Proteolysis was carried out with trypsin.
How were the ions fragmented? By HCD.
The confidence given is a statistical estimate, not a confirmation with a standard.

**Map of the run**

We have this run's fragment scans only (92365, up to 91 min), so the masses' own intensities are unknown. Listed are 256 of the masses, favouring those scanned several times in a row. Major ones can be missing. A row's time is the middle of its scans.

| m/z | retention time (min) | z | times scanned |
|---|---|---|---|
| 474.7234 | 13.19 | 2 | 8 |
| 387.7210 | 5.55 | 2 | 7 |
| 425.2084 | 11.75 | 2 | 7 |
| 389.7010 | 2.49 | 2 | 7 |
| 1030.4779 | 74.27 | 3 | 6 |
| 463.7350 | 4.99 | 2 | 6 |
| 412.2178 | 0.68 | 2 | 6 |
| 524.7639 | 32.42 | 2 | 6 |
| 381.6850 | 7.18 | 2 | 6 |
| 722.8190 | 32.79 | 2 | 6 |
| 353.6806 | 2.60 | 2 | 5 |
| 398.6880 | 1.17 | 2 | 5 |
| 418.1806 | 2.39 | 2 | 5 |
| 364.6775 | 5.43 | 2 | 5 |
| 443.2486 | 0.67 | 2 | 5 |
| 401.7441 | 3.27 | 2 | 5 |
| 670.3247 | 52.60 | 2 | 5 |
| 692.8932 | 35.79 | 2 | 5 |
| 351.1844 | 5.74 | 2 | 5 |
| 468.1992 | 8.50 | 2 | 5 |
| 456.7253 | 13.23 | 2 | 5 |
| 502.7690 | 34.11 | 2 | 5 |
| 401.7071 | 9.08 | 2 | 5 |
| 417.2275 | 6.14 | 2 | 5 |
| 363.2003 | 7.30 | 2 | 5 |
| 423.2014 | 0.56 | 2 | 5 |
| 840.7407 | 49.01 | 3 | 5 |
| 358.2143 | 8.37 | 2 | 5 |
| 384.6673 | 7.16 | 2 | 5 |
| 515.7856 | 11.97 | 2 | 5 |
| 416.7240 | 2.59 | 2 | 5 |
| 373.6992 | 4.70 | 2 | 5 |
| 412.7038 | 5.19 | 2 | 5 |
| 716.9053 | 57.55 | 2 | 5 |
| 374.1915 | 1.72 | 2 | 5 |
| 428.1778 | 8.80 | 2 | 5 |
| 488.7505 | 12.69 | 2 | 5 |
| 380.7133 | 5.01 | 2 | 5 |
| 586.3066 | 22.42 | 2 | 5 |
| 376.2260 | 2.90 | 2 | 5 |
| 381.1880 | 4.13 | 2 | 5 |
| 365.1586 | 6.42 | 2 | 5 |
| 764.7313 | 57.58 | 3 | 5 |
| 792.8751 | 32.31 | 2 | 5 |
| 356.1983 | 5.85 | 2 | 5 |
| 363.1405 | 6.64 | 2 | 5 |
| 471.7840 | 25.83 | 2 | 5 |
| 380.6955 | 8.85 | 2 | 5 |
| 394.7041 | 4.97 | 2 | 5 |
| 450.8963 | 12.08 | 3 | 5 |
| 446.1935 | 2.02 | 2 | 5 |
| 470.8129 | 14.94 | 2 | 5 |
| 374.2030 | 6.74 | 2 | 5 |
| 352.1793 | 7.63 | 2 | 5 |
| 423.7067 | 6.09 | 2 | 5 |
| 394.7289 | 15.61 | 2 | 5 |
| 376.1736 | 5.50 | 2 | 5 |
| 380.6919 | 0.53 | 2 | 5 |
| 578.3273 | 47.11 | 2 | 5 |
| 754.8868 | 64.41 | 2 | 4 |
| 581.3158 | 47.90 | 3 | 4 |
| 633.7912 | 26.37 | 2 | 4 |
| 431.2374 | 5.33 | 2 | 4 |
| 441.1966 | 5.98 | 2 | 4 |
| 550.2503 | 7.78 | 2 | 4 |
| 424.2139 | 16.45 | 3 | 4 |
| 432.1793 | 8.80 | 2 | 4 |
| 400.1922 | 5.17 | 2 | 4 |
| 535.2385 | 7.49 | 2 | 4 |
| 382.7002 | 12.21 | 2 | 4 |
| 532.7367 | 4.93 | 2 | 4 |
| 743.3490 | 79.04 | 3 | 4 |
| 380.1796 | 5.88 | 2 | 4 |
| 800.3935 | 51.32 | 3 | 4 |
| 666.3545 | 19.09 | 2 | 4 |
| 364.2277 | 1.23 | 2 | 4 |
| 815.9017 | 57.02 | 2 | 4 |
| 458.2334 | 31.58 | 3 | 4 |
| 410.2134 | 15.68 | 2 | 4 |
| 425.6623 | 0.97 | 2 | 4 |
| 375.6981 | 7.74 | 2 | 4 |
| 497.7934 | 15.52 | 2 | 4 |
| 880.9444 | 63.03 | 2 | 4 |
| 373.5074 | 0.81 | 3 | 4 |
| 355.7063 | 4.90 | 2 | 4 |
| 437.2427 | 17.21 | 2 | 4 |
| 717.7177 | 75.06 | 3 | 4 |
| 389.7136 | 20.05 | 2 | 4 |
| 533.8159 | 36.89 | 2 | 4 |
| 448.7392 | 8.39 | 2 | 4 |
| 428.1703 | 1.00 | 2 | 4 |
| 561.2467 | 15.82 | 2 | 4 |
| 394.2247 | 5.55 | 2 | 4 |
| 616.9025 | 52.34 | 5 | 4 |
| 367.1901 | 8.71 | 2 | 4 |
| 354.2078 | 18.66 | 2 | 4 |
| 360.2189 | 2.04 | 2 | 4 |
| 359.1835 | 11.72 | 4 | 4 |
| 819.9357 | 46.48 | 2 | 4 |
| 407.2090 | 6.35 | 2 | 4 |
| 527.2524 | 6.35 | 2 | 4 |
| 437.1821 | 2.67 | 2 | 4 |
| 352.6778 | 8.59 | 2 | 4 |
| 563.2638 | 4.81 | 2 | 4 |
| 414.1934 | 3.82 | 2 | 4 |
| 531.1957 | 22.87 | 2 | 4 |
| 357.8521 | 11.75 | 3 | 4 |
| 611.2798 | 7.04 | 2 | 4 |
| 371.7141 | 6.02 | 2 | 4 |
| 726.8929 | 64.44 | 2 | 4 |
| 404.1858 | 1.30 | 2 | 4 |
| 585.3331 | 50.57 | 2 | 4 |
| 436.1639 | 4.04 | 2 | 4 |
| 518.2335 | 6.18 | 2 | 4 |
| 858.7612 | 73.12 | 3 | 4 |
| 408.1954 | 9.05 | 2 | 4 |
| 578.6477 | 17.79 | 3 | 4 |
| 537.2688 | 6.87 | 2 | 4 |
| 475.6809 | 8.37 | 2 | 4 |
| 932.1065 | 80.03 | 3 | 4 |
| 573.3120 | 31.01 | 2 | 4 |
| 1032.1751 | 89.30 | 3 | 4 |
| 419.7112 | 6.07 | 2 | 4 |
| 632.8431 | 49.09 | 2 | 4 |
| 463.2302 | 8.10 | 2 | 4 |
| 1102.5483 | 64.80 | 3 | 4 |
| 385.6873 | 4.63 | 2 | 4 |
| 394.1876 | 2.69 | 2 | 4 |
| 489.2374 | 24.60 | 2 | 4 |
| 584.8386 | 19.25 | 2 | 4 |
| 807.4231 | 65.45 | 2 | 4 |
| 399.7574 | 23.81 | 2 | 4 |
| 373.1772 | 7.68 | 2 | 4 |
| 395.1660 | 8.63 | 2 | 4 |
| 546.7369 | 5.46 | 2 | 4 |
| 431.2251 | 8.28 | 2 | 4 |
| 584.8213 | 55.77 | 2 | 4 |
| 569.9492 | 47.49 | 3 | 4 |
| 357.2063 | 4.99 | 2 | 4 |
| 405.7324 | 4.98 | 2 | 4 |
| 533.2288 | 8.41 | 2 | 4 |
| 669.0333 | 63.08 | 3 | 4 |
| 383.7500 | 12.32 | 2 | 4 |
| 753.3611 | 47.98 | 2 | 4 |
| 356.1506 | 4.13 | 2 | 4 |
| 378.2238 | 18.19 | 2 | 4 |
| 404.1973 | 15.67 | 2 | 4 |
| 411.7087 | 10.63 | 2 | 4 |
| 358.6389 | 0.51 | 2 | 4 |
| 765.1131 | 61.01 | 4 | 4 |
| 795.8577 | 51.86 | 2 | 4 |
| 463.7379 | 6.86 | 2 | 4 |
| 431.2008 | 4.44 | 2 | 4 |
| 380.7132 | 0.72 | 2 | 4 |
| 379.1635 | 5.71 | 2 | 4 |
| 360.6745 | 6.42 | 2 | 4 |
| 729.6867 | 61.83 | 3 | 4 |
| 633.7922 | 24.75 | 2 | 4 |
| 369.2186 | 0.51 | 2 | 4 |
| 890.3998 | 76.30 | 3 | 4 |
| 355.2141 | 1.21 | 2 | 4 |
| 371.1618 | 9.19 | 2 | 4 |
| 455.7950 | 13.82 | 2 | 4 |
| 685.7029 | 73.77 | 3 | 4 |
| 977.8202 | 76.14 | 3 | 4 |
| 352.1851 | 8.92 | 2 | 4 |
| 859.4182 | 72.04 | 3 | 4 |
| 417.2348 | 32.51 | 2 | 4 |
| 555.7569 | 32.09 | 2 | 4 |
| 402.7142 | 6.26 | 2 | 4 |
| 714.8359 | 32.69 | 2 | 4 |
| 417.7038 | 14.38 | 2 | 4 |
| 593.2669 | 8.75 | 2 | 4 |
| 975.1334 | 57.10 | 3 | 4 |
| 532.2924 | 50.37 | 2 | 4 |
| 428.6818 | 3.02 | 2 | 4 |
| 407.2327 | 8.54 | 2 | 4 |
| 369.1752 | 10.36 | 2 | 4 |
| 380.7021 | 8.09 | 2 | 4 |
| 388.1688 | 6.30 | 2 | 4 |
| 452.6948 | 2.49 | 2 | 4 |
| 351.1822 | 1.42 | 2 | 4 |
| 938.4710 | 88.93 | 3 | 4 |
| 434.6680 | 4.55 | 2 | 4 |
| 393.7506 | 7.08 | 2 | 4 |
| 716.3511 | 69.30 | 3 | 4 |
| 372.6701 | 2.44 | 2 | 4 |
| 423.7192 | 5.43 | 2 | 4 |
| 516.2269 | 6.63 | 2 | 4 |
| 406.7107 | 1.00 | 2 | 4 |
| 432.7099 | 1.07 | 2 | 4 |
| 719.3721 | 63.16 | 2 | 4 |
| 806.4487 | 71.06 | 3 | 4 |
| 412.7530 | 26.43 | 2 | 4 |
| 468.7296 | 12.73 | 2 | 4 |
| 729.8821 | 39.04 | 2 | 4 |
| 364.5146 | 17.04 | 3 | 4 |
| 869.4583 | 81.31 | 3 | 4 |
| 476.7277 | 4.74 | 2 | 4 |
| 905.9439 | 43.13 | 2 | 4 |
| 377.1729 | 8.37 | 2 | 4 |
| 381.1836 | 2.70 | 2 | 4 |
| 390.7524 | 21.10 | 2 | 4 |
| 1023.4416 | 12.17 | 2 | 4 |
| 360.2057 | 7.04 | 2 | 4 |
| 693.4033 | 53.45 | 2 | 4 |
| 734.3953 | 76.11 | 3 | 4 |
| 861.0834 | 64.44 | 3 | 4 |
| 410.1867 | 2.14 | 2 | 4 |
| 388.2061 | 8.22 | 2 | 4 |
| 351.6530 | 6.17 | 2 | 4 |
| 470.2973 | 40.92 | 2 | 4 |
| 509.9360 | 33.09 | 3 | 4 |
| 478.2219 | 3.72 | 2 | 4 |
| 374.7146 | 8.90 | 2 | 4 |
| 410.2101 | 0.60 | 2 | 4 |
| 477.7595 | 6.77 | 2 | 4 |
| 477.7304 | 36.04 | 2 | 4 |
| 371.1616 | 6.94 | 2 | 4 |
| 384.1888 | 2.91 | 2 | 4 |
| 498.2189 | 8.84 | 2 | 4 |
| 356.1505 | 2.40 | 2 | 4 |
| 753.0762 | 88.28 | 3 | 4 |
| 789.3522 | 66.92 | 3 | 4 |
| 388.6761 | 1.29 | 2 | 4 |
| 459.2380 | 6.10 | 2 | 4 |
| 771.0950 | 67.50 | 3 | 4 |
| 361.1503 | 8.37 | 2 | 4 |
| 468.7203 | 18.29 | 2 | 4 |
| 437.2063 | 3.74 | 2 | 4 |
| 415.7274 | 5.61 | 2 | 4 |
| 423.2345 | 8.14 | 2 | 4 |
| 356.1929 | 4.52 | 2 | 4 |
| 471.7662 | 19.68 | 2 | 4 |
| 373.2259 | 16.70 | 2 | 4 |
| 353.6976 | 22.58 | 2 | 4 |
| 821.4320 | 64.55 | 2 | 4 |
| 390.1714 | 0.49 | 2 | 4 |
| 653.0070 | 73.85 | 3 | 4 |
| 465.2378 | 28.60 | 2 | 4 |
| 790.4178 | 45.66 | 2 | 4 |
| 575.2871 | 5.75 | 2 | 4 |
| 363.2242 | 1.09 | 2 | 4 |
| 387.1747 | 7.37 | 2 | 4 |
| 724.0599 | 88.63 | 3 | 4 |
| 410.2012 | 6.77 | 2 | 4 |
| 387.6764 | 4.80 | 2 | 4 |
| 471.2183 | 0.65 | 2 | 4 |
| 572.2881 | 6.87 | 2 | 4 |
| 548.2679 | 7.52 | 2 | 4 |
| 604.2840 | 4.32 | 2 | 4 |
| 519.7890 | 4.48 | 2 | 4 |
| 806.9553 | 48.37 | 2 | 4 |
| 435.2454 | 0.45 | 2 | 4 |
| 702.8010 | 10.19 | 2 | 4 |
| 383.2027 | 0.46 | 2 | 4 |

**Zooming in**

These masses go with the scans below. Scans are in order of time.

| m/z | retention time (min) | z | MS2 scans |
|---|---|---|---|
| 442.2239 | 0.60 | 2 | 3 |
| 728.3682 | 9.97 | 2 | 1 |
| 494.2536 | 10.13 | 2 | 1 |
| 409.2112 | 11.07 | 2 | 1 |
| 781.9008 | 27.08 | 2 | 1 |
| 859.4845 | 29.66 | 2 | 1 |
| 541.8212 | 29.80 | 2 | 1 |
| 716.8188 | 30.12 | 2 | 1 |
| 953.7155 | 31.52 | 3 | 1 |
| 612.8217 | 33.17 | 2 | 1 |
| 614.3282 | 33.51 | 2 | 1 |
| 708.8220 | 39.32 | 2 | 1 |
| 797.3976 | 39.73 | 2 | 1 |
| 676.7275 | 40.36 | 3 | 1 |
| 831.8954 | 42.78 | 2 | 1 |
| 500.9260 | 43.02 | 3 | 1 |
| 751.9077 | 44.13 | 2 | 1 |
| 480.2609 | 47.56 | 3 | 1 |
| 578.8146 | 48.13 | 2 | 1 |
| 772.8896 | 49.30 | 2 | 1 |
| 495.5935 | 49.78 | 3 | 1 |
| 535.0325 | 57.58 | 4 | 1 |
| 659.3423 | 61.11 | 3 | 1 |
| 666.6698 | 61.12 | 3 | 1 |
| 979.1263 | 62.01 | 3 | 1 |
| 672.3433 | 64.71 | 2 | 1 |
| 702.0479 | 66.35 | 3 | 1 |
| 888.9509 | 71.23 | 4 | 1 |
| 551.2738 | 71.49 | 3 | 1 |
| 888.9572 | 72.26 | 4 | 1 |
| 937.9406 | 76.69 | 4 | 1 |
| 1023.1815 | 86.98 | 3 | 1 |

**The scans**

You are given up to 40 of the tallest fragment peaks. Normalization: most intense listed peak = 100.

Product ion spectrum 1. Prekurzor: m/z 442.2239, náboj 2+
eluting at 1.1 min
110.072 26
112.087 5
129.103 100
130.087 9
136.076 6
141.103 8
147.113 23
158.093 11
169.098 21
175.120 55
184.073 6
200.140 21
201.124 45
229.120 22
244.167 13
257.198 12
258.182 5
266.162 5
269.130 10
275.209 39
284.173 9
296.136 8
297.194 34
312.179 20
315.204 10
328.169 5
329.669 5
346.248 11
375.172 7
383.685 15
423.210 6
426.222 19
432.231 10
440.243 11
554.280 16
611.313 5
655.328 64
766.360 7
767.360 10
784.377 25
Fragment assignments: 175.120 is y1; 312.179 is y2; 426.222 is y3; 554.280 is y4; 655.328 is y5; 328.169 is y5²⁺; 784.377 is y6; 229.120 is b2; 158.093 is y1-NH3; 269.130 is y4-NH3²⁺; 766.360 is y6-H2O; 383.685 is y6-H2O²⁺; 201.124 is a2; 110.072 is Imm-H; 112.087 is Imm-R-NH3
Sequence: VETQNHR
Match probability: 0.99

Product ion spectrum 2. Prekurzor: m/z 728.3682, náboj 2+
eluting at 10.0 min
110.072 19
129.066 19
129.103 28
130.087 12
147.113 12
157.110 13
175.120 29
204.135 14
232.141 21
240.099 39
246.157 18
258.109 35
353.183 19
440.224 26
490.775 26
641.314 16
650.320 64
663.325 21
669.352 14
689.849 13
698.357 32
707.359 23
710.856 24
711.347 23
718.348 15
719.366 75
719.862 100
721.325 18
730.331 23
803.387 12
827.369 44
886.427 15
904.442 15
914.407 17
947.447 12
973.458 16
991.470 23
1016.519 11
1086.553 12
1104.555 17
Fragment assignments: 175.120 is y1; 246.157 is y2; 1016.519 is y8; 650.320 is y11²⁺; 440.224 is b4; 641.314 is b11²⁺; 157.110 is y1-H2O; 719.366 is parent-H2O²⁺; 719.862 is parent-NH3²⁺
Sequence: RPADENIREEAR
Match probability: 0.90

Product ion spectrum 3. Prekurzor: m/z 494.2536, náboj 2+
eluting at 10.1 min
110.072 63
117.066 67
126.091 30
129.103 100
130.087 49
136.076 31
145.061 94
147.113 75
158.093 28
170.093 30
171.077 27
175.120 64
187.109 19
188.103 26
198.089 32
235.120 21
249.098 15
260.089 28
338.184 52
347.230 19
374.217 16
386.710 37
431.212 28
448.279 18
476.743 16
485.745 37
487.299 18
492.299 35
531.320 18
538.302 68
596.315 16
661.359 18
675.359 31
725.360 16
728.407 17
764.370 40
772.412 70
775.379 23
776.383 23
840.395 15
Fragment assignments: 175.120 is y1; 338.184 is y2; 538.302 is y4; 675.359 is y5; 772.412 is y6; 386.710 is y6²⁺; 158.093 is y1-NH3; 198.089 is b2-H2O; 188.103 is a2; 485.745 is parent-NH3²⁺; 110.072 is Imm-H; 136.076 is Imm-Y
Sequence: QSPHSLYR
Match probability: 0.99

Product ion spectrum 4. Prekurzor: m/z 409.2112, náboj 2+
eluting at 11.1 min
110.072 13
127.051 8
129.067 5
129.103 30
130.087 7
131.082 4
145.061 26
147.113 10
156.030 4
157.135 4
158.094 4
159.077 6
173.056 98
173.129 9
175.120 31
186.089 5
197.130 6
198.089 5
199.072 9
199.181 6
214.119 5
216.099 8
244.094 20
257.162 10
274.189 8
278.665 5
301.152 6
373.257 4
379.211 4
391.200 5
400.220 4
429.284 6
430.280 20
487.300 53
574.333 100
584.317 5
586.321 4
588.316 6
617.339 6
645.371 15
Fragment assignments: 175.120 is y1; 274.189 is y2; 373.257 is y3; 430.280 is y4; 487.300 is y5; 574.333 is y6; 645.371 is y7; 173.056 is b2; 244.094 is b3; 158.094 is y1-NH3; 257.162 is y2-NH3; 278.665 is y6-H2O²⁺; 145.061 is a2; 216.099 is a3; 129.067 is internal-GA; 131.082 is internal-AS-CO; 159.077 is internal-AS; 214.119 is internal-GGV; 301.152 is internal-SGGV
Sequence: DGASGGVVR
Match probability: 0.99

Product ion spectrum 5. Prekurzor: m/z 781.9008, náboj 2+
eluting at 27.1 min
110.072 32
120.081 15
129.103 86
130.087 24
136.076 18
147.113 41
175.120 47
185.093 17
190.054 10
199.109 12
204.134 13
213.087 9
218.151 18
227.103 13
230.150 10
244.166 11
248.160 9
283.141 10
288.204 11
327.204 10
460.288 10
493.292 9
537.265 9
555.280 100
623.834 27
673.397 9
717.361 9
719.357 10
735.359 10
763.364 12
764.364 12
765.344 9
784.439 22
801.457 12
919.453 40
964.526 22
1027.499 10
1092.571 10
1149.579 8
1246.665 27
Fragment assignments: 175.120 is y1; 460.288 is y4; 673.397 is y6; 801.457 is y7; 964.526 is y8; 1092.571 is y9; 1149.579 is y10; 1246.665 is y11; 623.834 is y11²⁺; 784.439 is y7-NH3; 185.093 is b2-H2O; 283.141 is internal-PGQ; 136.076 is Imm-Y
Sequence: TTNPGQYQNVSVVR
Match probability: 0.99

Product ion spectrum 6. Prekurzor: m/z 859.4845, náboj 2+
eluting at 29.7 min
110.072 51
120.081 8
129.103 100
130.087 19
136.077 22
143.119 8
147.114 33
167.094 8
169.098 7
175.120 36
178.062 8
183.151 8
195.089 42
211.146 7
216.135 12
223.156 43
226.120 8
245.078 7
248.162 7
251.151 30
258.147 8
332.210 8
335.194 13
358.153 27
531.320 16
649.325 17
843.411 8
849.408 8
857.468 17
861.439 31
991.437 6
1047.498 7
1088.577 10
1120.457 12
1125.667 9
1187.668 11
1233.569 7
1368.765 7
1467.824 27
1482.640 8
Fragment assignments: 147.114 is y1; 248.162 is y2; 335.194 is y3; 531.320 is y5; 1125.667 is y10; 1368.765 is y12; 1467.824 is y13; 251.151 is b2; 1187.668 is b10; 129.103 is y1-H2O; 130.087 is y1-NH3; 332.210 is b3-H2O; 223.156 is a2; 110.072 is Imm-H
Sequence: HIVQDLRPEVPVSTK
Match probability: 0.99

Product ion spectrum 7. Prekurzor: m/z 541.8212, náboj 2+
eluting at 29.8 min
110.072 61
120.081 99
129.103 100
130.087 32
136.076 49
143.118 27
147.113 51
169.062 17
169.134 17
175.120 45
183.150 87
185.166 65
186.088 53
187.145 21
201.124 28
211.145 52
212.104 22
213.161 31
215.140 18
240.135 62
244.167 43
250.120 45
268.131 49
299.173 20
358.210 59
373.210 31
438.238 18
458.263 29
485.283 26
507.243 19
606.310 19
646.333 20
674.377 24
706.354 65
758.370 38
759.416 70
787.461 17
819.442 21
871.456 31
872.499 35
Fragment assignments: 147.113 is y1; 646.333 is y5; 759.416 is y6; 872.499 is y7; 485.283 is y8²⁺; 211.145 is b2; 129.103 is y1-H2O; 130.087 is y1-NH3; 183.150 is a2; 110.072 is Imm-H; 120.081 is Imm-F
Sequence: IPILTNHFK
Match probability: 0.99

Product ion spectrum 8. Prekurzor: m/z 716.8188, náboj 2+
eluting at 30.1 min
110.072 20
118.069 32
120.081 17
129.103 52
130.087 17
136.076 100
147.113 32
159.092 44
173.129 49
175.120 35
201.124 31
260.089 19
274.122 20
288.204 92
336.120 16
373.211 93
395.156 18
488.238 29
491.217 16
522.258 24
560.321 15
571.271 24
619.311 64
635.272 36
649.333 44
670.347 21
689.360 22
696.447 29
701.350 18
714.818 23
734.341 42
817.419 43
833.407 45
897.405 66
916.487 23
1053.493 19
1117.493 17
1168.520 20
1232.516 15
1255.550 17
Fragment assignments: 147.113 is y1; 373.211 is y3; 488.238 is y4; 635.272 is y5; 734.341 is y6; 897.405 is y7; 1117.493 is y9; 1232.516 is y10; 201.124 is b2; 129.103 is y1-H2O; 130.087 is y1-NH3; 571.271 is y5-CH4SO; 670.347 is y6-CH4SO; 833.407 is y7-CH4SO; 1053.493 is y9-CH4SO; 1168.520 is y10-CH4SO; 1255.550 is y11-CH4SO; 173.129 is a2; 260.089 is internal-SDG; 336.120 is internal-DGY; 136.076 is Imm-Y
Sequence: LSDGYYVM[Oxidation]DPEK
Match probability: 0.99

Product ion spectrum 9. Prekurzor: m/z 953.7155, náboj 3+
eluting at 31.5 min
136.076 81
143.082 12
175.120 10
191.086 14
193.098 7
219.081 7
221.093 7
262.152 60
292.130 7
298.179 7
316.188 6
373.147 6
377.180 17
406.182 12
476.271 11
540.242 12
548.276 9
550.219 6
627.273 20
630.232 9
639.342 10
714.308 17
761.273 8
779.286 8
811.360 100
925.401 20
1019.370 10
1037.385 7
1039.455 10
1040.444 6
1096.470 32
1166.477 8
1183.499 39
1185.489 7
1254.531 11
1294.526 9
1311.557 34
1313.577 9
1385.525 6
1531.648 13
Fragment assignments: 175.120 is y1; 262.152 is y2; 377.180 is y3; 540.242 is y4; 627.273 is y5; 714.308 is y6; 811.360 is y7; 406.182 is y7²⁺; 925.401 is y8; 1039.455 is y9; 1096.470 is y10; 1183.499 is y11; 1254.531 is y12; 1311.557 is y13; 1531.648 is y15; 219.081 is b2; 779.286 is b10; 1037.385 is b14; 1385.525 is b17; 1166.477 is y11-NH3; 1294.526 is y13-NH3; 630.232 is b9-H2O; 761.273 is b10-H2O; 1019.370 is b14-H2O; 191.086 is a2; 193.098 is internal-GY-CO; 221.093 is internal-GY; 292.130 is internal-YQ; 373.147 is internal-SGNN; 550.219 is internal-PSSYD; 136.076 is Imm-Y
Sequence: SMGGGGGSGMGGGSYQGYGASGNNPSSYDSR
Match probability: 0.99

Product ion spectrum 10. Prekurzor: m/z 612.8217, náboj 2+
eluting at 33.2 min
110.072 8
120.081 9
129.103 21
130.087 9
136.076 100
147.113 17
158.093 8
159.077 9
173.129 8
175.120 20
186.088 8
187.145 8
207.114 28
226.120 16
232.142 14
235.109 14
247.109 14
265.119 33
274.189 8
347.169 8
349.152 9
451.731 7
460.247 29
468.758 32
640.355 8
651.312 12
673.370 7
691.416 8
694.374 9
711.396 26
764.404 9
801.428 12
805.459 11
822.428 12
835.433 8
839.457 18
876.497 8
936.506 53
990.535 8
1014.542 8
Fragment assignments: 147.113 is y1; 691.416 is y6; 805.459 is y7; 876.497 is y8; 990.535 is y9; 235.109 is b2; 349.152 is b3; 129.103 is y1-H2O; 130.087 is y1-NH3; 207.114 is a2; 120.081 is Imm-F; 136.076 is Imm-Y
Sequence: YANANGLQFVK
Match probability: 0.99

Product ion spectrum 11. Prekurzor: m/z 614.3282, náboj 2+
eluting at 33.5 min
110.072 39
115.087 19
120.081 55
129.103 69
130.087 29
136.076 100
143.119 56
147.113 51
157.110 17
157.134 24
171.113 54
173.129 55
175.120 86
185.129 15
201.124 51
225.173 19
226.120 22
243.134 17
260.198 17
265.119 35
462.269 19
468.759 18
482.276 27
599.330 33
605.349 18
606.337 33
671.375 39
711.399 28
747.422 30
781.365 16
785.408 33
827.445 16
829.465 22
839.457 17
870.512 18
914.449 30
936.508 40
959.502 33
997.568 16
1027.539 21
Fragment assignments: 175.120 is y1; 462.269 is y4; 599.330 is y5; 785.408 is y6; 914.449 is y7; 1027.539 is y8; 201.124 is b2; 157.110 is y1-H2O; 173.129 is a2; 110.072 is Imm-H
Sequence: SLLEWHTVSR
Match probability: 0.99
Probably mixed in: RIPDMTIINR (2+), giving 482.276 is b4; 747.422 is y6; 827.445 is b7; 959.502 is y8

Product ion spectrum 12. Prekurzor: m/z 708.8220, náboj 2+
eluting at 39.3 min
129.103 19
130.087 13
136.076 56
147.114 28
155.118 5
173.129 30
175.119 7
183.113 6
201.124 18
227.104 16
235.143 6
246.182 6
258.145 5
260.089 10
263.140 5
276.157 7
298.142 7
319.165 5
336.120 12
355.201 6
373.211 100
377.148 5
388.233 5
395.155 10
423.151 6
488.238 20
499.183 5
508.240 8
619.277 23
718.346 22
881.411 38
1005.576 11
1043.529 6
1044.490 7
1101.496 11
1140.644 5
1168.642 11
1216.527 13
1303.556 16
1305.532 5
Against scan 8, the neutral mass is about 15.99 Da lighter. Recurring here: that scan's b2, y1, y3 and y4. Moved by the same mass: that scan's y5 to 619.277, y6 to 718.346, y7 to 881.411, y9 to 1101.496, y10 to 1216.527.
Fragment assignments: 147.114 is y1; 276.157 is y2; 373.211 is y3; 488.238 is y4; 619.277 is y5; 718.346 is y6; 881.411 is y7; 1101.496 is y9; 1216.527 is y10; 1303.556 is y11; 201.124 is b2; 129.103 is y1-H2O; 130.087 is y1-NH3; 258.145 is y2-H2O; 355.201 is y3-H2O; 183.113 is b2-H2O; 298.142 is b3-H2O; 173.129 is a2; 227.104 is internal-PE; 235.143 is internal-YV-CO; 260.089 is internal-SDG; 263.140 is internal-YV; 336.120 is internal-DGY; 423.151 is internal-SDGY; 499.183 is internal-DGYY; 136.076 is Imm-Y
Sequence: LSDGYYVMDPEK
Match probability: 0.99

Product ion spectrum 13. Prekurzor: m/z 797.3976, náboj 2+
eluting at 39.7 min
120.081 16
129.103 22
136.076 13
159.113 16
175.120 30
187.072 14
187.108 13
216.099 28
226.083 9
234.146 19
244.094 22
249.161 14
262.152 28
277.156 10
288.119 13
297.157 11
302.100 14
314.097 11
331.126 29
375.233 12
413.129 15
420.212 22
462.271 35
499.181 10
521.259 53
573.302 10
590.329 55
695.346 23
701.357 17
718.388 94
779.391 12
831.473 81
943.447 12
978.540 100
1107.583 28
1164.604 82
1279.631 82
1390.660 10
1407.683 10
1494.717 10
Fragment assignments: 175.120 is y1; 262.152 is y2; 375.233 is y3; 462.271 is y4; 590.329 is y5; 718.388 is y6; 831.473 is y7; 978.540 is y8; 1107.583 is y9; 1164.604 is y10; 1279.631 is y11; 1407.683 is y12; 1494.717 is y13; 187.108 is b2; 573.302 is y5-NH3; 701.357 is y6-NH3; 1390.660 is y12-NH3; 695.346 is y12-H2O²⁺; 297.157 is b3-H2O; 159.113 is a2; 187.072 is internal-GE; 216.099 is internal-SQ; 244.094 is internal-QD; 302.100 is internal-DGE; 331.126 is internal-SQD; 120.081 is Imm-F
Sequence: VSQDGEFLQQSLSR
Match probability: 0.99

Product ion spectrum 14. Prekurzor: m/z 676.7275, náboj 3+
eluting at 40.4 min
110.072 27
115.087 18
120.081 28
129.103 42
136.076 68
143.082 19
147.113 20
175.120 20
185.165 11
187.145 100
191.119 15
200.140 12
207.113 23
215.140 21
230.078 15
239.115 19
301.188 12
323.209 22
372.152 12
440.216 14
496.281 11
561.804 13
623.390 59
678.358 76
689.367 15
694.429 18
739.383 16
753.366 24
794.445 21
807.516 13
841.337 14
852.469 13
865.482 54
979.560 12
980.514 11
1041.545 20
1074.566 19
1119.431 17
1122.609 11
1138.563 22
Fragment assignments: 147.113 is y1; 301.188 is y3; 623.390 is y6; 694.429 is y7; 807.516 is y8; 739.383 is b7; 852.469 is b8; 1122.609 is b11; 561.804 is b11²⁺; 129.103 is y1-H2O
Sequence: KPAVDPMIAQAVLAPPKPGK
Match probability: 0.90
Probably mixed in: AADNIAANLYSVK (2+), giving 143.082 is b2; 372.152 is b4; 496.281 is y4; 794.445 is y7; 865.482 is y8

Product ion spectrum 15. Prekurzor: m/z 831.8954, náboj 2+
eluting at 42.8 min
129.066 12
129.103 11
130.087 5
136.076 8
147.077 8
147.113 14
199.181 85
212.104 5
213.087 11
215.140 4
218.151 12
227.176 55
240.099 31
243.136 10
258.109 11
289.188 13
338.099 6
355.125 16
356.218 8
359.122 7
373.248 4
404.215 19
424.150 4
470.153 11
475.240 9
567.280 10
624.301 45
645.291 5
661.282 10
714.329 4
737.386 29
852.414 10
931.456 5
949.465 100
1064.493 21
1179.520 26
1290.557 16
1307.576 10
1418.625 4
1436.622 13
Fragment assignments: 147.113 is y1; 218.151 is y2; 289.188 is y3; 404.215 is y4; 567.280 is y5; 624.301 is y6; 737.386 is y7; 852.414 is y8; 949.465 is y9; 475.240 is y9²⁺; 1064.493 is y10; 1179.520 is y11; 1307.576 is y12; 1436.622 is y13; 227.176 is b2; 356.218 is b3; 714.329 is b6; 129.103 is y1-H2O; 130.087 is y1-NH3; 931.456 is y9-H2O; 1290.557 is y12-NH3; 645.291 is y12-H2O²⁺; 199.181 is a2; 213.087 is internal-DP; 215.140 is internal-LE-CO; 240.099 is internal-EQ-H2O; 243.136 is internal-LE; 258.109 is internal-EQ; 359.122 is internal-QDD; 661.282 is internal-PDLGYD; 136.076 is Imm-Y
Sequence: LLEQDDPDLGYDAAK
Match probability: 0.99

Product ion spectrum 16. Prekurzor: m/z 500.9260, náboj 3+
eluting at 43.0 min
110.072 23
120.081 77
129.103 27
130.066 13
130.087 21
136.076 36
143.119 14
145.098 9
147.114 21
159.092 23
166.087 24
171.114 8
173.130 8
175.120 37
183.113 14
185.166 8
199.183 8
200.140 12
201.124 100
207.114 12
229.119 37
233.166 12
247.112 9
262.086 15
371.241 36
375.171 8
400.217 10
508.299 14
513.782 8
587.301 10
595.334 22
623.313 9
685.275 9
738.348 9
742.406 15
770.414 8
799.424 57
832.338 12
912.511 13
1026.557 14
Fragment assignments: 175.120 is y1; 371.241 is y3; 508.299 is y4; 595.334 is y5; 742.406 is y6; 799.424 is y7; 400.217 is y7²⁺; 912.511 is y8; 1026.557 is y9; 513.782 is y9²⁺; 587.301 is y10²⁺; 229.119 is b2; 201.124 is a2; 143.119 is internal-LG-CO; 171.114 is internal-LG; 247.112 is internal-VM[Oxidation]; 262.086 is internal-M[Oxidation]N; 375.171 is internal-M[Oxidation]NL; 110.072 is Imm-H; 120.081 is Imm-F
Sequence: DLVM[Oxidation]NLGFSHPVR
Match probability: 0.99

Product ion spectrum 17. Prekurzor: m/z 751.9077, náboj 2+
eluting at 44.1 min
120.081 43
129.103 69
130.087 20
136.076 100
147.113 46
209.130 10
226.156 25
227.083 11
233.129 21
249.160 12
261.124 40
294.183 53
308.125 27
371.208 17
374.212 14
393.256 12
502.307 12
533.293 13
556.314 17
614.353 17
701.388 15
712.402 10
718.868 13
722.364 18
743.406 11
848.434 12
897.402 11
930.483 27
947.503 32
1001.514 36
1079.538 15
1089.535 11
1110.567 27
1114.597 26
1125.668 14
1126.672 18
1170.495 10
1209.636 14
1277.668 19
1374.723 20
Fragment assignments: 147.113 is y1; 294.183 is y2; 393.256 is y3; 556.314 is y4; 712.402 is y6; 930.483 is y8; 1001.514 is y9; 1114.597 is y10; 1277.668 is y11; 1374.723 is y12; 226.156 is b2; 502.307 is b4; 848.434 is b8; 947.503 is b9; 1110.567 is b10; 1209.636 is b11; 129.103 is y1-H2O; 130.087 is y1-NH3; 209.130 is b2-NH3; 371.208 is b3-H2O; 743.406 is parent-NH3²⁺; 233.129 is internal-PY-CO; 261.124 is internal-PY; 120.081 is Imm-F; 136.076 is Imm-Y
Sequence: KPYIASMGVYVFK
Match probability: 0.99

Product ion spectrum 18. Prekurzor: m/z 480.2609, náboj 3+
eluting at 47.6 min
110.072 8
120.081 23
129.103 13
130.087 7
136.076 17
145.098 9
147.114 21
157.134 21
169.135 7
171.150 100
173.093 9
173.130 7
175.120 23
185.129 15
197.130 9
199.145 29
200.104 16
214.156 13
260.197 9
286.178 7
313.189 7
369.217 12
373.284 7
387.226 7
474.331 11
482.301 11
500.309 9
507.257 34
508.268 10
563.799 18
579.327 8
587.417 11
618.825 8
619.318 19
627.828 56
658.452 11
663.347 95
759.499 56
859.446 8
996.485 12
Fragment assignments: 175.120 is y1; 579.327 is y5; 507.257 is y9²⁺; 563.799 is y10²⁺; 627.828 is y11²⁺; 663.347 is y12²⁺; 185.129 is b2; 313.189 is b3; 996.485 is y9-NH3; 618.825 is y11-H2O²⁺; 619.318 is y11-NH3²⁺; 157.134 is a2; 169.135 is internal-PV-CO; 197.130 is internal-PV; 200.104 is internal-AQ; 136.076 is Imm-Y
Sequence: IAQIPVSEAYLGR, carrying a sodium ion in place of a proton (+21.982 Da) at an undetermined site
Match probability: 0.90

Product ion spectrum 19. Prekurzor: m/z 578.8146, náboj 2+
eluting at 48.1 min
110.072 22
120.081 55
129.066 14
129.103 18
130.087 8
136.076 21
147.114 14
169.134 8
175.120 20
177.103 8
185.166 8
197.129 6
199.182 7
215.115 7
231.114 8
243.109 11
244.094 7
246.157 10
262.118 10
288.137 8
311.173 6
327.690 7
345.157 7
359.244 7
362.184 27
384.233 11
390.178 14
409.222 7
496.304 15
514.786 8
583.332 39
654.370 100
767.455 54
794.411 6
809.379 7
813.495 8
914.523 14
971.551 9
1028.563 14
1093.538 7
Fragment assignments: 175.120 is y1; 246.157 is y2; 359.244 is y3; 496.304 is y4; 583.332 is y5; 654.370 is y6; 327.690 is y6²⁺; 767.455 is y7; 384.233 is y7²⁺; 914.523 is y8; 971.551 is y9; 1028.563 is y10; 514.786 is y10²⁺; 129.066 is b2; 243.109 is b4; 390.178 is b5; 215.115 is a4; 362.184 is a5; 262.118 is internal-GGF; 409.222 is internal-IASH; 110.072 is Imm-H; 120.081 is Imm-F
Sequence: GAGGFIASHIAR
Match probability: 0.99

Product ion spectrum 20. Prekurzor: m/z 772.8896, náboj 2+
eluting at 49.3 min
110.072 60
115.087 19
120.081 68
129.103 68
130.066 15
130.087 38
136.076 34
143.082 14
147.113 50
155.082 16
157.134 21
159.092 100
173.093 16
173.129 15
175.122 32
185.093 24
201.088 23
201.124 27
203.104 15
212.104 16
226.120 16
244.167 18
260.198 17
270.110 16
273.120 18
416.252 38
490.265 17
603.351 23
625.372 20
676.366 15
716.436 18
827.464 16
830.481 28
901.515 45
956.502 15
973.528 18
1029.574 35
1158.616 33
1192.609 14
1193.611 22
Fragment assignments: 175.122 is y1; 490.265 is y4; 603.351 is y5; 716.436 is y6; 830.481 is y7; 901.515 is y8; 1029.574 is y9; 1158.616 is y10; 201.088 is b2; 173.093 is a2; 159.092 is Imm-W
Sequence: EAWEQANIIEVSR
Match probability: 0.99

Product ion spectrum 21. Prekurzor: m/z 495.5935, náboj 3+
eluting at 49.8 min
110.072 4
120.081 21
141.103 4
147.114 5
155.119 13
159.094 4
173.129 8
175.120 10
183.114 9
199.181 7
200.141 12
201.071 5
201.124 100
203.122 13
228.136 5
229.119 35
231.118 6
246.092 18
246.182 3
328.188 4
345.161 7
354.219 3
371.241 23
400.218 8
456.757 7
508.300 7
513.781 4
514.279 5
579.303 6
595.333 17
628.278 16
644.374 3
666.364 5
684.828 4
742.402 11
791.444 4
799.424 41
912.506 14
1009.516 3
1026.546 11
Compared with scan 16, the neutral mass is about 16.00 Da lighter. Shared peaks include scan 16's y4, y5, y6, y7, y7²⁺, y8, y9 and y9²⁺. Moved by the same mass, divided by the ion's charge: scan 16's y10²⁺ to 579.303.
Fragment assignments: 175.120 is y1; 371.241 is y3; 508.300 is y4; 595.333 is y5; 742.402 is y6; 799.424 is y7; 400.218 is y7²⁺; 912.506 is y8; 456.757 is y8²⁺; 1026.546 is y9; 513.781 is y9²⁺; 579.303 is y10²⁺; 229.119 is b2; 328.188 is b3; 354.219 is y3-NH3; 1009.516 is y9-NH3; 201.124 is a2; 200.141 is internal-NL-CO; 203.122 is internal-VM-CO; 228.136 is internal-NL; 231.118 is internal-VM; 246.092 is internal-MN; 345.161 is internal-VMN; 110.072 is Imm-H; 120.081 is Imm-F
Sequence: DLVMNLGFSHPVR
Match probability: 0.99

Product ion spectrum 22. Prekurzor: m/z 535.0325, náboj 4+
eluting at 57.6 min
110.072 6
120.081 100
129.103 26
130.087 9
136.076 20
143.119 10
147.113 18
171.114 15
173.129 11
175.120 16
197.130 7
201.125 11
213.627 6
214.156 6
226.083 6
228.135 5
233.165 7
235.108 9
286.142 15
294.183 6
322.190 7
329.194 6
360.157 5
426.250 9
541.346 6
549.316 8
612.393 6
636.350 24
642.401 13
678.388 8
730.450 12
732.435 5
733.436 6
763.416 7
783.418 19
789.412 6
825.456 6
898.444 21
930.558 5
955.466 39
Fragment assignments: 147.113 is y1; 730.450 is y6; 930.558 is y8; 129.103 is y1-H2O; 130.087 is y1-NH3; 226.083 is b2-H2O; 120.081 is Imm-F
Sequence: ENFDFRPGMISINLDLKK
Match probability: 0.60
Also possible: none of these, 0.40

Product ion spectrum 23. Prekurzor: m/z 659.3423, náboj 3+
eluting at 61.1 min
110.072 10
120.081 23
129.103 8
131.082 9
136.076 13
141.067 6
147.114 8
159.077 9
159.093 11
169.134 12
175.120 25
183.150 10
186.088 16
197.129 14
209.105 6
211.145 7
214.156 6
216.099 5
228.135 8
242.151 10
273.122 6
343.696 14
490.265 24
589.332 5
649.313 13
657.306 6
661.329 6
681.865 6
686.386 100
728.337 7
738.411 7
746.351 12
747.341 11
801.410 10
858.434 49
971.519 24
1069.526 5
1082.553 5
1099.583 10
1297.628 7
Fragment assignments: 175.120 is y1; 490.265 is y4; 589.332 is y5; 686.386 is y6; 343.696 is y6²⁺; 801.410 is y7; 858.434 is y8; 971.519 is y9; 1099.583 is y10; 186.088 is b2; 273.122 is y2-NH3; 1082.553 is y10-NH3; 746.351 is b8-H2O; 747.341 is b8-NH3; 131.082 is internal-AS-CO; 141.067 is internal-AS-H2O; 159.077 is internal-AS; 169.134 is internal-PV-CO; 197.129 is internal-PV; 214.156 is internal-IQ-CO; 216.099 is internal-NT; 242.151 is internal-IQ; 120.081 is Imm-F
Sequence: ANTTFASAIQIGDPVSIDR
Match probability: 0.99

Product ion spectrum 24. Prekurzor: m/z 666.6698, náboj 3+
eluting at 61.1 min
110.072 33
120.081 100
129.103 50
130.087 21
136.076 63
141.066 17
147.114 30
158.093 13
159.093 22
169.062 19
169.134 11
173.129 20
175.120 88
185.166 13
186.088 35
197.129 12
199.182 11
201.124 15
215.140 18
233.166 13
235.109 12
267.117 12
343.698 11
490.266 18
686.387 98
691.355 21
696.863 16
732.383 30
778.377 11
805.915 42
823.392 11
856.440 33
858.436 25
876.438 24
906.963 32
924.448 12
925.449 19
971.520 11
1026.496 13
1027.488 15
Fragment assignments: nothing assigned
Sequence: unknown

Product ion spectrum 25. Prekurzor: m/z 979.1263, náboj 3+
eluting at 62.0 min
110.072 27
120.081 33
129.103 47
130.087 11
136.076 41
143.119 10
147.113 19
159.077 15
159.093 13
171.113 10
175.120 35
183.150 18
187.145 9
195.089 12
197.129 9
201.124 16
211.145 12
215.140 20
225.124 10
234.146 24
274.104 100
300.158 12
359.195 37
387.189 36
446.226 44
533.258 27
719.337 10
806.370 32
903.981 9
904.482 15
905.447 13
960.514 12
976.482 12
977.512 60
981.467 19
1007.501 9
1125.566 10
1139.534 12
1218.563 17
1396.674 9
Fragment assignments: 147.113 is y1; 234.146 is y2; 446.226 is y4; 533.258 is y5; 719.337 is y6; 806.370 is y7; 905.447 is y8; 976.482 is y9; 1139.534 is y10; 1396.674 is y13; 1218.563 is y23²⁺; 159.077 is b2; 274.104 is b3; 387.189 is b4; 129.103 is y1-H2O; 130.087 is y1-NH3; 359.195 is a4; 143.119 is internal-IG-CO; 171.113 is internal-IG; 195.089 is internal-GH; 201.124 is internal-LS; 300.158 is internal-IGE; 110.072 is Imm-H; 136.076 is Imm-Y; 159.093 is Imm-W
Sequence: TGDIIGELSSEDGHQGSIYAVSWSPDSK
Match probability: 0.99

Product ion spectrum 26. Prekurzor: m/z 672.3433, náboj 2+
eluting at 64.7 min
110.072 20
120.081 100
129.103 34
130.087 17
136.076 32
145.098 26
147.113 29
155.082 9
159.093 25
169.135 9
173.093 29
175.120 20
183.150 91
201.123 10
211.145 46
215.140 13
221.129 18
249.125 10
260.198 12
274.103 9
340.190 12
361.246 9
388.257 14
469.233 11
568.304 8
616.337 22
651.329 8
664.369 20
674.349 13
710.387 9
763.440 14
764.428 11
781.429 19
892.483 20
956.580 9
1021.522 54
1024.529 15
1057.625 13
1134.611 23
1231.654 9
Fragment assignments: 147.113 is y1; 260.198 is y2; 361.246 is y3; 710.387 is y5; 781.429 is y6; 1024.529 is y8; 173.093 is b2; 129.103 is y1-H2O; 130.087 is y1-NH3; 155.082 is b2-H2O; 145.098 is a2; 120.081 is Imm-F; 136.076 is Imm-Y; 159.093 is Imm-W
Sequence: ATFGWAYWTLK
Match probability: 0.99
Probably mixed in: IPIEEVFEQLK (2+), giving 211.145 is b2; 388.257 is y3; 664.369 is y5; 763.440 is y6; 892.483 is y7; 1021.522 is y8; 1134.611 is y9; 1231.654 is y10

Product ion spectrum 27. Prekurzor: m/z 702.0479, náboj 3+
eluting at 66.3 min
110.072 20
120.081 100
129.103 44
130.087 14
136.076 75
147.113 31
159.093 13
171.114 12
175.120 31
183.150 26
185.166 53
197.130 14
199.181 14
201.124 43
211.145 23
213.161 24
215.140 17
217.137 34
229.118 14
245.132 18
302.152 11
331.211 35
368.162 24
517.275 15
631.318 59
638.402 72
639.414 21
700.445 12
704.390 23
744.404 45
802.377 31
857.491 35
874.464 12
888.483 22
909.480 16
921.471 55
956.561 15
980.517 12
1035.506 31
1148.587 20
Fragment assignments: 175.120 is y1; 331.211 is y3; 517.275 is y5; 631.318 is y6; 744.404 is y7; 857.491 is y8; 956.561 is y9; 229.118 is b2; 1035.506 is b9; 1148.587 is b10; 201.124 is a2; 136.076 is Imm-Y
Sequence: DIYTGDKLEIVILNADGVR
Match probability: 0.99

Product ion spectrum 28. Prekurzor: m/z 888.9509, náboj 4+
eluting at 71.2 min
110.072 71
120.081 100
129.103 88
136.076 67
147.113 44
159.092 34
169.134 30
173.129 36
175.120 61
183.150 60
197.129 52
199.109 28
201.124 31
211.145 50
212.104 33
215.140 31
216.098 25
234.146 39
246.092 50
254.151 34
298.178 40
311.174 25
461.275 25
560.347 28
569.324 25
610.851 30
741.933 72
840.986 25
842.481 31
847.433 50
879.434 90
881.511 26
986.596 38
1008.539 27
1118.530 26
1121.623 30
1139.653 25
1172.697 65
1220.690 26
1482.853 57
Fragment assignments: 175.120 is y1; 1118.530 is y10; 879.434 is y17²⁺; 246.092 is b2; 847.433 is y17-CH4SO²⁺; 254.151 is internal-PGV; 110.072 is Imm-H; 136.076 is Imm-Y
Sequence: MNPLVSVLHLYDVVNTPGVTADVSHM[Oxidation]DTSAVVR
Match probability: 0.60
Also possible: none of these, 0.40

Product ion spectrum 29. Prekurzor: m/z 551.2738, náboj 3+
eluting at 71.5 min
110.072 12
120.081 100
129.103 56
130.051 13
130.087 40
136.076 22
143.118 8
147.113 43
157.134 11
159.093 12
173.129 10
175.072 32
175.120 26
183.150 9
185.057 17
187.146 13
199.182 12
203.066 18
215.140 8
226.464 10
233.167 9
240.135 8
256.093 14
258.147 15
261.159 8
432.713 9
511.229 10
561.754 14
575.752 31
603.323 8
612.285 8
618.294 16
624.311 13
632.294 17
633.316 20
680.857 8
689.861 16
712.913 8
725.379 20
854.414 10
Fragment assignments: 147.113 is y1; 633.316 is y11²⁺; 689.861 is y12²⁺; 725.379 is y13²⁺; 203.066 is b2; 129.103 is y1-H2O; 130.087 is y1-NH3; 258.147 is y2-H2O; 624.311 is y11-H2O²⁺; 680.857 is y12-H2O²⁺; 185.057 is b2-H2O; 256.093 is b3-H2O; 175.072 is a2
Sequence: DSAIASLPVEELIEK plus a calcium ion in place of two protons (+37.947 Da), site not determined
Match probability: 0.40
Also possible: none of these, 0.60

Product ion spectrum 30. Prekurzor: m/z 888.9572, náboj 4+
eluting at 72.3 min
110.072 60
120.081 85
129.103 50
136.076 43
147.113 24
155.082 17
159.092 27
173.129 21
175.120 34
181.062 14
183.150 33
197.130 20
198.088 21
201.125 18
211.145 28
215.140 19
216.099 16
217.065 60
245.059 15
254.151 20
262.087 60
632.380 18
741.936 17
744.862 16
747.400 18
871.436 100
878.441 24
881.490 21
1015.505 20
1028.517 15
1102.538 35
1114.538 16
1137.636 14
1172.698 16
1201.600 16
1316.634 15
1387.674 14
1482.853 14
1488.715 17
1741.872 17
Fragment assignments: 175.120 is y1; 632.380 is y6; 747.400 is y7; 878.441 is y8; 1015.505 is y9; 1102.538 is y10; 1201.600 is y11; 1316.634 is y12; 1387.674 is y13; 1488.715 is y14; 744.862 is y14²⁺; 1741.872 is y17; 871.436 is y17²⁺; 1028.517 is y20²⁺; 262.087 is b2; 198.088 is b2-CH4SO; 245.059 is b2-NH3; 155.082 is internal-PG; 173.129 is internal-VT-CO; 183.150 is internal-PL-CO; 201.125 is internal-VT; 211.145 is internal-PL; 216.099 is internal-NT; 254.151 is internal-PGV; 110.072 is Imm-H; 136.076 is Imm-Y
Sequence: M[Oxidation]NPLVSVLHLYDVVNTPGVTADVSHMDTSAVVR
Match probability: 0.90

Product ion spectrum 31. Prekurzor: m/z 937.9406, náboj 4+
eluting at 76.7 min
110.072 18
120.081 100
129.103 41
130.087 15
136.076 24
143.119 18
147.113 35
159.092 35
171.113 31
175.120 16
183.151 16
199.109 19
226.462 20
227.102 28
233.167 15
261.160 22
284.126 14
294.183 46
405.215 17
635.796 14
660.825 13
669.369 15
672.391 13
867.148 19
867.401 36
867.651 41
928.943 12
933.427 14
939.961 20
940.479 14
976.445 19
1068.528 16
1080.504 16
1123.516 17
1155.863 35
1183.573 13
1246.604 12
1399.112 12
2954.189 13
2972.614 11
Fragment assignments: 147.113 is y1; 294.183 is y2; 669.369 is y5; 1068.528 is y9; 1183.573 is y10; 660.825 is y11²⁺; 976.445 is y17²⁺; 1080.504 is y28³⁺; 1123.516 is y29³⁺; 1155.863 is y30³⁺; 867.148 is y30⁴⁺; 171.113 is b2; 129.103 is y1-H2O; 130.087 is y1-NH3; 405.215 is y3-H2O; 143.119 is a2; 199.109 is internal-PE-CO; 227.102 is internal-PE; 284.126 is internal-PEG; 110.072 is Imm-H; 120.081 is Imm-F; 867.401 is y30⁴⁺ isotope; 867.651 is y30⁴⁺ 2nd isotope
Sequence: LGLPEGNEIDRVEMMISSVDQDHDGQVDFVEFK
Match probability: 0.90

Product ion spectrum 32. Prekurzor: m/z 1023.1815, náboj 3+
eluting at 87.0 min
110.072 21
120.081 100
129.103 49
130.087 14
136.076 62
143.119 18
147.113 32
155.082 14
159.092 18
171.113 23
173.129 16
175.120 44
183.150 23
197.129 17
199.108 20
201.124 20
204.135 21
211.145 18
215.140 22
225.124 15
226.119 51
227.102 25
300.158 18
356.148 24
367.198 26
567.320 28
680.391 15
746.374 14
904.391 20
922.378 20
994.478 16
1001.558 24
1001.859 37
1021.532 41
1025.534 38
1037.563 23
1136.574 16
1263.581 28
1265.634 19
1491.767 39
Fragment assignments: 147.113 is y1; 204.135 is y2; 367.198 is y3; 567.320 is y5; 680.391 is y6; 1037.563 is y9; 171.113 is b2; 1263.581 is b12; 129.103 is y1-H2O; 130.087 is y1-NH3; 904.391 is b9-H2O; 143.119 is a2; 1001.859 is parent-CH4SO³⁺; 356.148 is internal-PEE; 120.081 is Imm-F; 136.076 is Imm-Y
Sequence: VAGDTIM[Oxidation]MSPPFVVTPEELDELISIYGK
Match probability: 0.55
Also possible: VAGDTIMM[Oxidation]SPPFVVTPEELDELISIYGK, 0.35
The doubt is over which residue is modified.

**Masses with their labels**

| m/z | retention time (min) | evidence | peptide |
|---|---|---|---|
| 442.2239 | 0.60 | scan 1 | VETQNHR |
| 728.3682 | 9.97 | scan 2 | RPADENIREEAR |
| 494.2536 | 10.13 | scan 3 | QSPHSLYR |
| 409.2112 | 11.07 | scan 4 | DGASGGVVR |
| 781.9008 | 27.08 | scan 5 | TTNPGQYQNVSVVR |
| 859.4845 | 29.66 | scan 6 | HIVQDLRPEVPVSTK |
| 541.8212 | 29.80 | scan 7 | IPILTNHFK |
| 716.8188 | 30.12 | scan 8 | LSDGYYVM[Oxidation]DPEK |
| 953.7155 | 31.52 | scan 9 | SMGGGGGSGMGGGSYQGYGASGNNPSSYDSR |
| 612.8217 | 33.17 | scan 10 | YANANGLQFVK |
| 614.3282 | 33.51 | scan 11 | SLLEWHTVSR |
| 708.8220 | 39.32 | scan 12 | LSDGYYVMDPEK |
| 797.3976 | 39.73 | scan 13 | VSQDGEFLQQSLSR |
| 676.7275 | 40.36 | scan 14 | KPAVDPMIAQAVLAPPKPGK |
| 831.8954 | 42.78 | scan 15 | LLEQDDPDLGYDAAK |
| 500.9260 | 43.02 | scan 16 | DLVM[Oxidation]NLGFSHPVR |
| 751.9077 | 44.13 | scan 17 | KPYIASMGVYVFK |
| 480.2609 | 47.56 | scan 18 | IAQIPVSEAYLGR, carrying a sodium ion in place of a proton (+21.982 Da) at an undetermined site |
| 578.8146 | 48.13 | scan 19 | GAGGFIASHIAR |
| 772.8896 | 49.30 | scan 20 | EAWEQANIIEVSR |
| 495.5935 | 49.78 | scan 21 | DLVMNLGFSHPVR |
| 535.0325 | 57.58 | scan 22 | ENFDFRPGMISINLDLKK (uncertain) |
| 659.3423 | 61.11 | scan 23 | ANTTFASAIQIGDPVSIDR |
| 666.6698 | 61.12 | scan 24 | not assigned |
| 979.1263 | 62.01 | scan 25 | TGDIIGELSSEDGHQGSIYAVSWSPDSK |
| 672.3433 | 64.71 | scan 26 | ATFGWAYWTLK |
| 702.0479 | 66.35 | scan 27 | DIYTGDKLEIVILNADGVR |
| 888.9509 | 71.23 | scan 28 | MNPLVSVLHLYDVVNTPGVTADVSHM[Oxidation]DTSAVVR (uncertain) |
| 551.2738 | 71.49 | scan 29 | DSAIASLPVEELIEK, carrying a calcium ion in place of two protons (+37.947 Da) at an undetermined site (only a guess) |
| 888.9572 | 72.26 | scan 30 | M[Oxidation]NPLVSVLHLYDVVNTPGVTADVSHMDTSAVVR |
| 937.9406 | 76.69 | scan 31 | LGLPEGNEIDRVEMMISSVDQDHDGQVDFVEFK |
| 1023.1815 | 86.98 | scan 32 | VAGDTIM[Oxidation]MSPPFVVTPEELDELISIYGK (site uncertain) |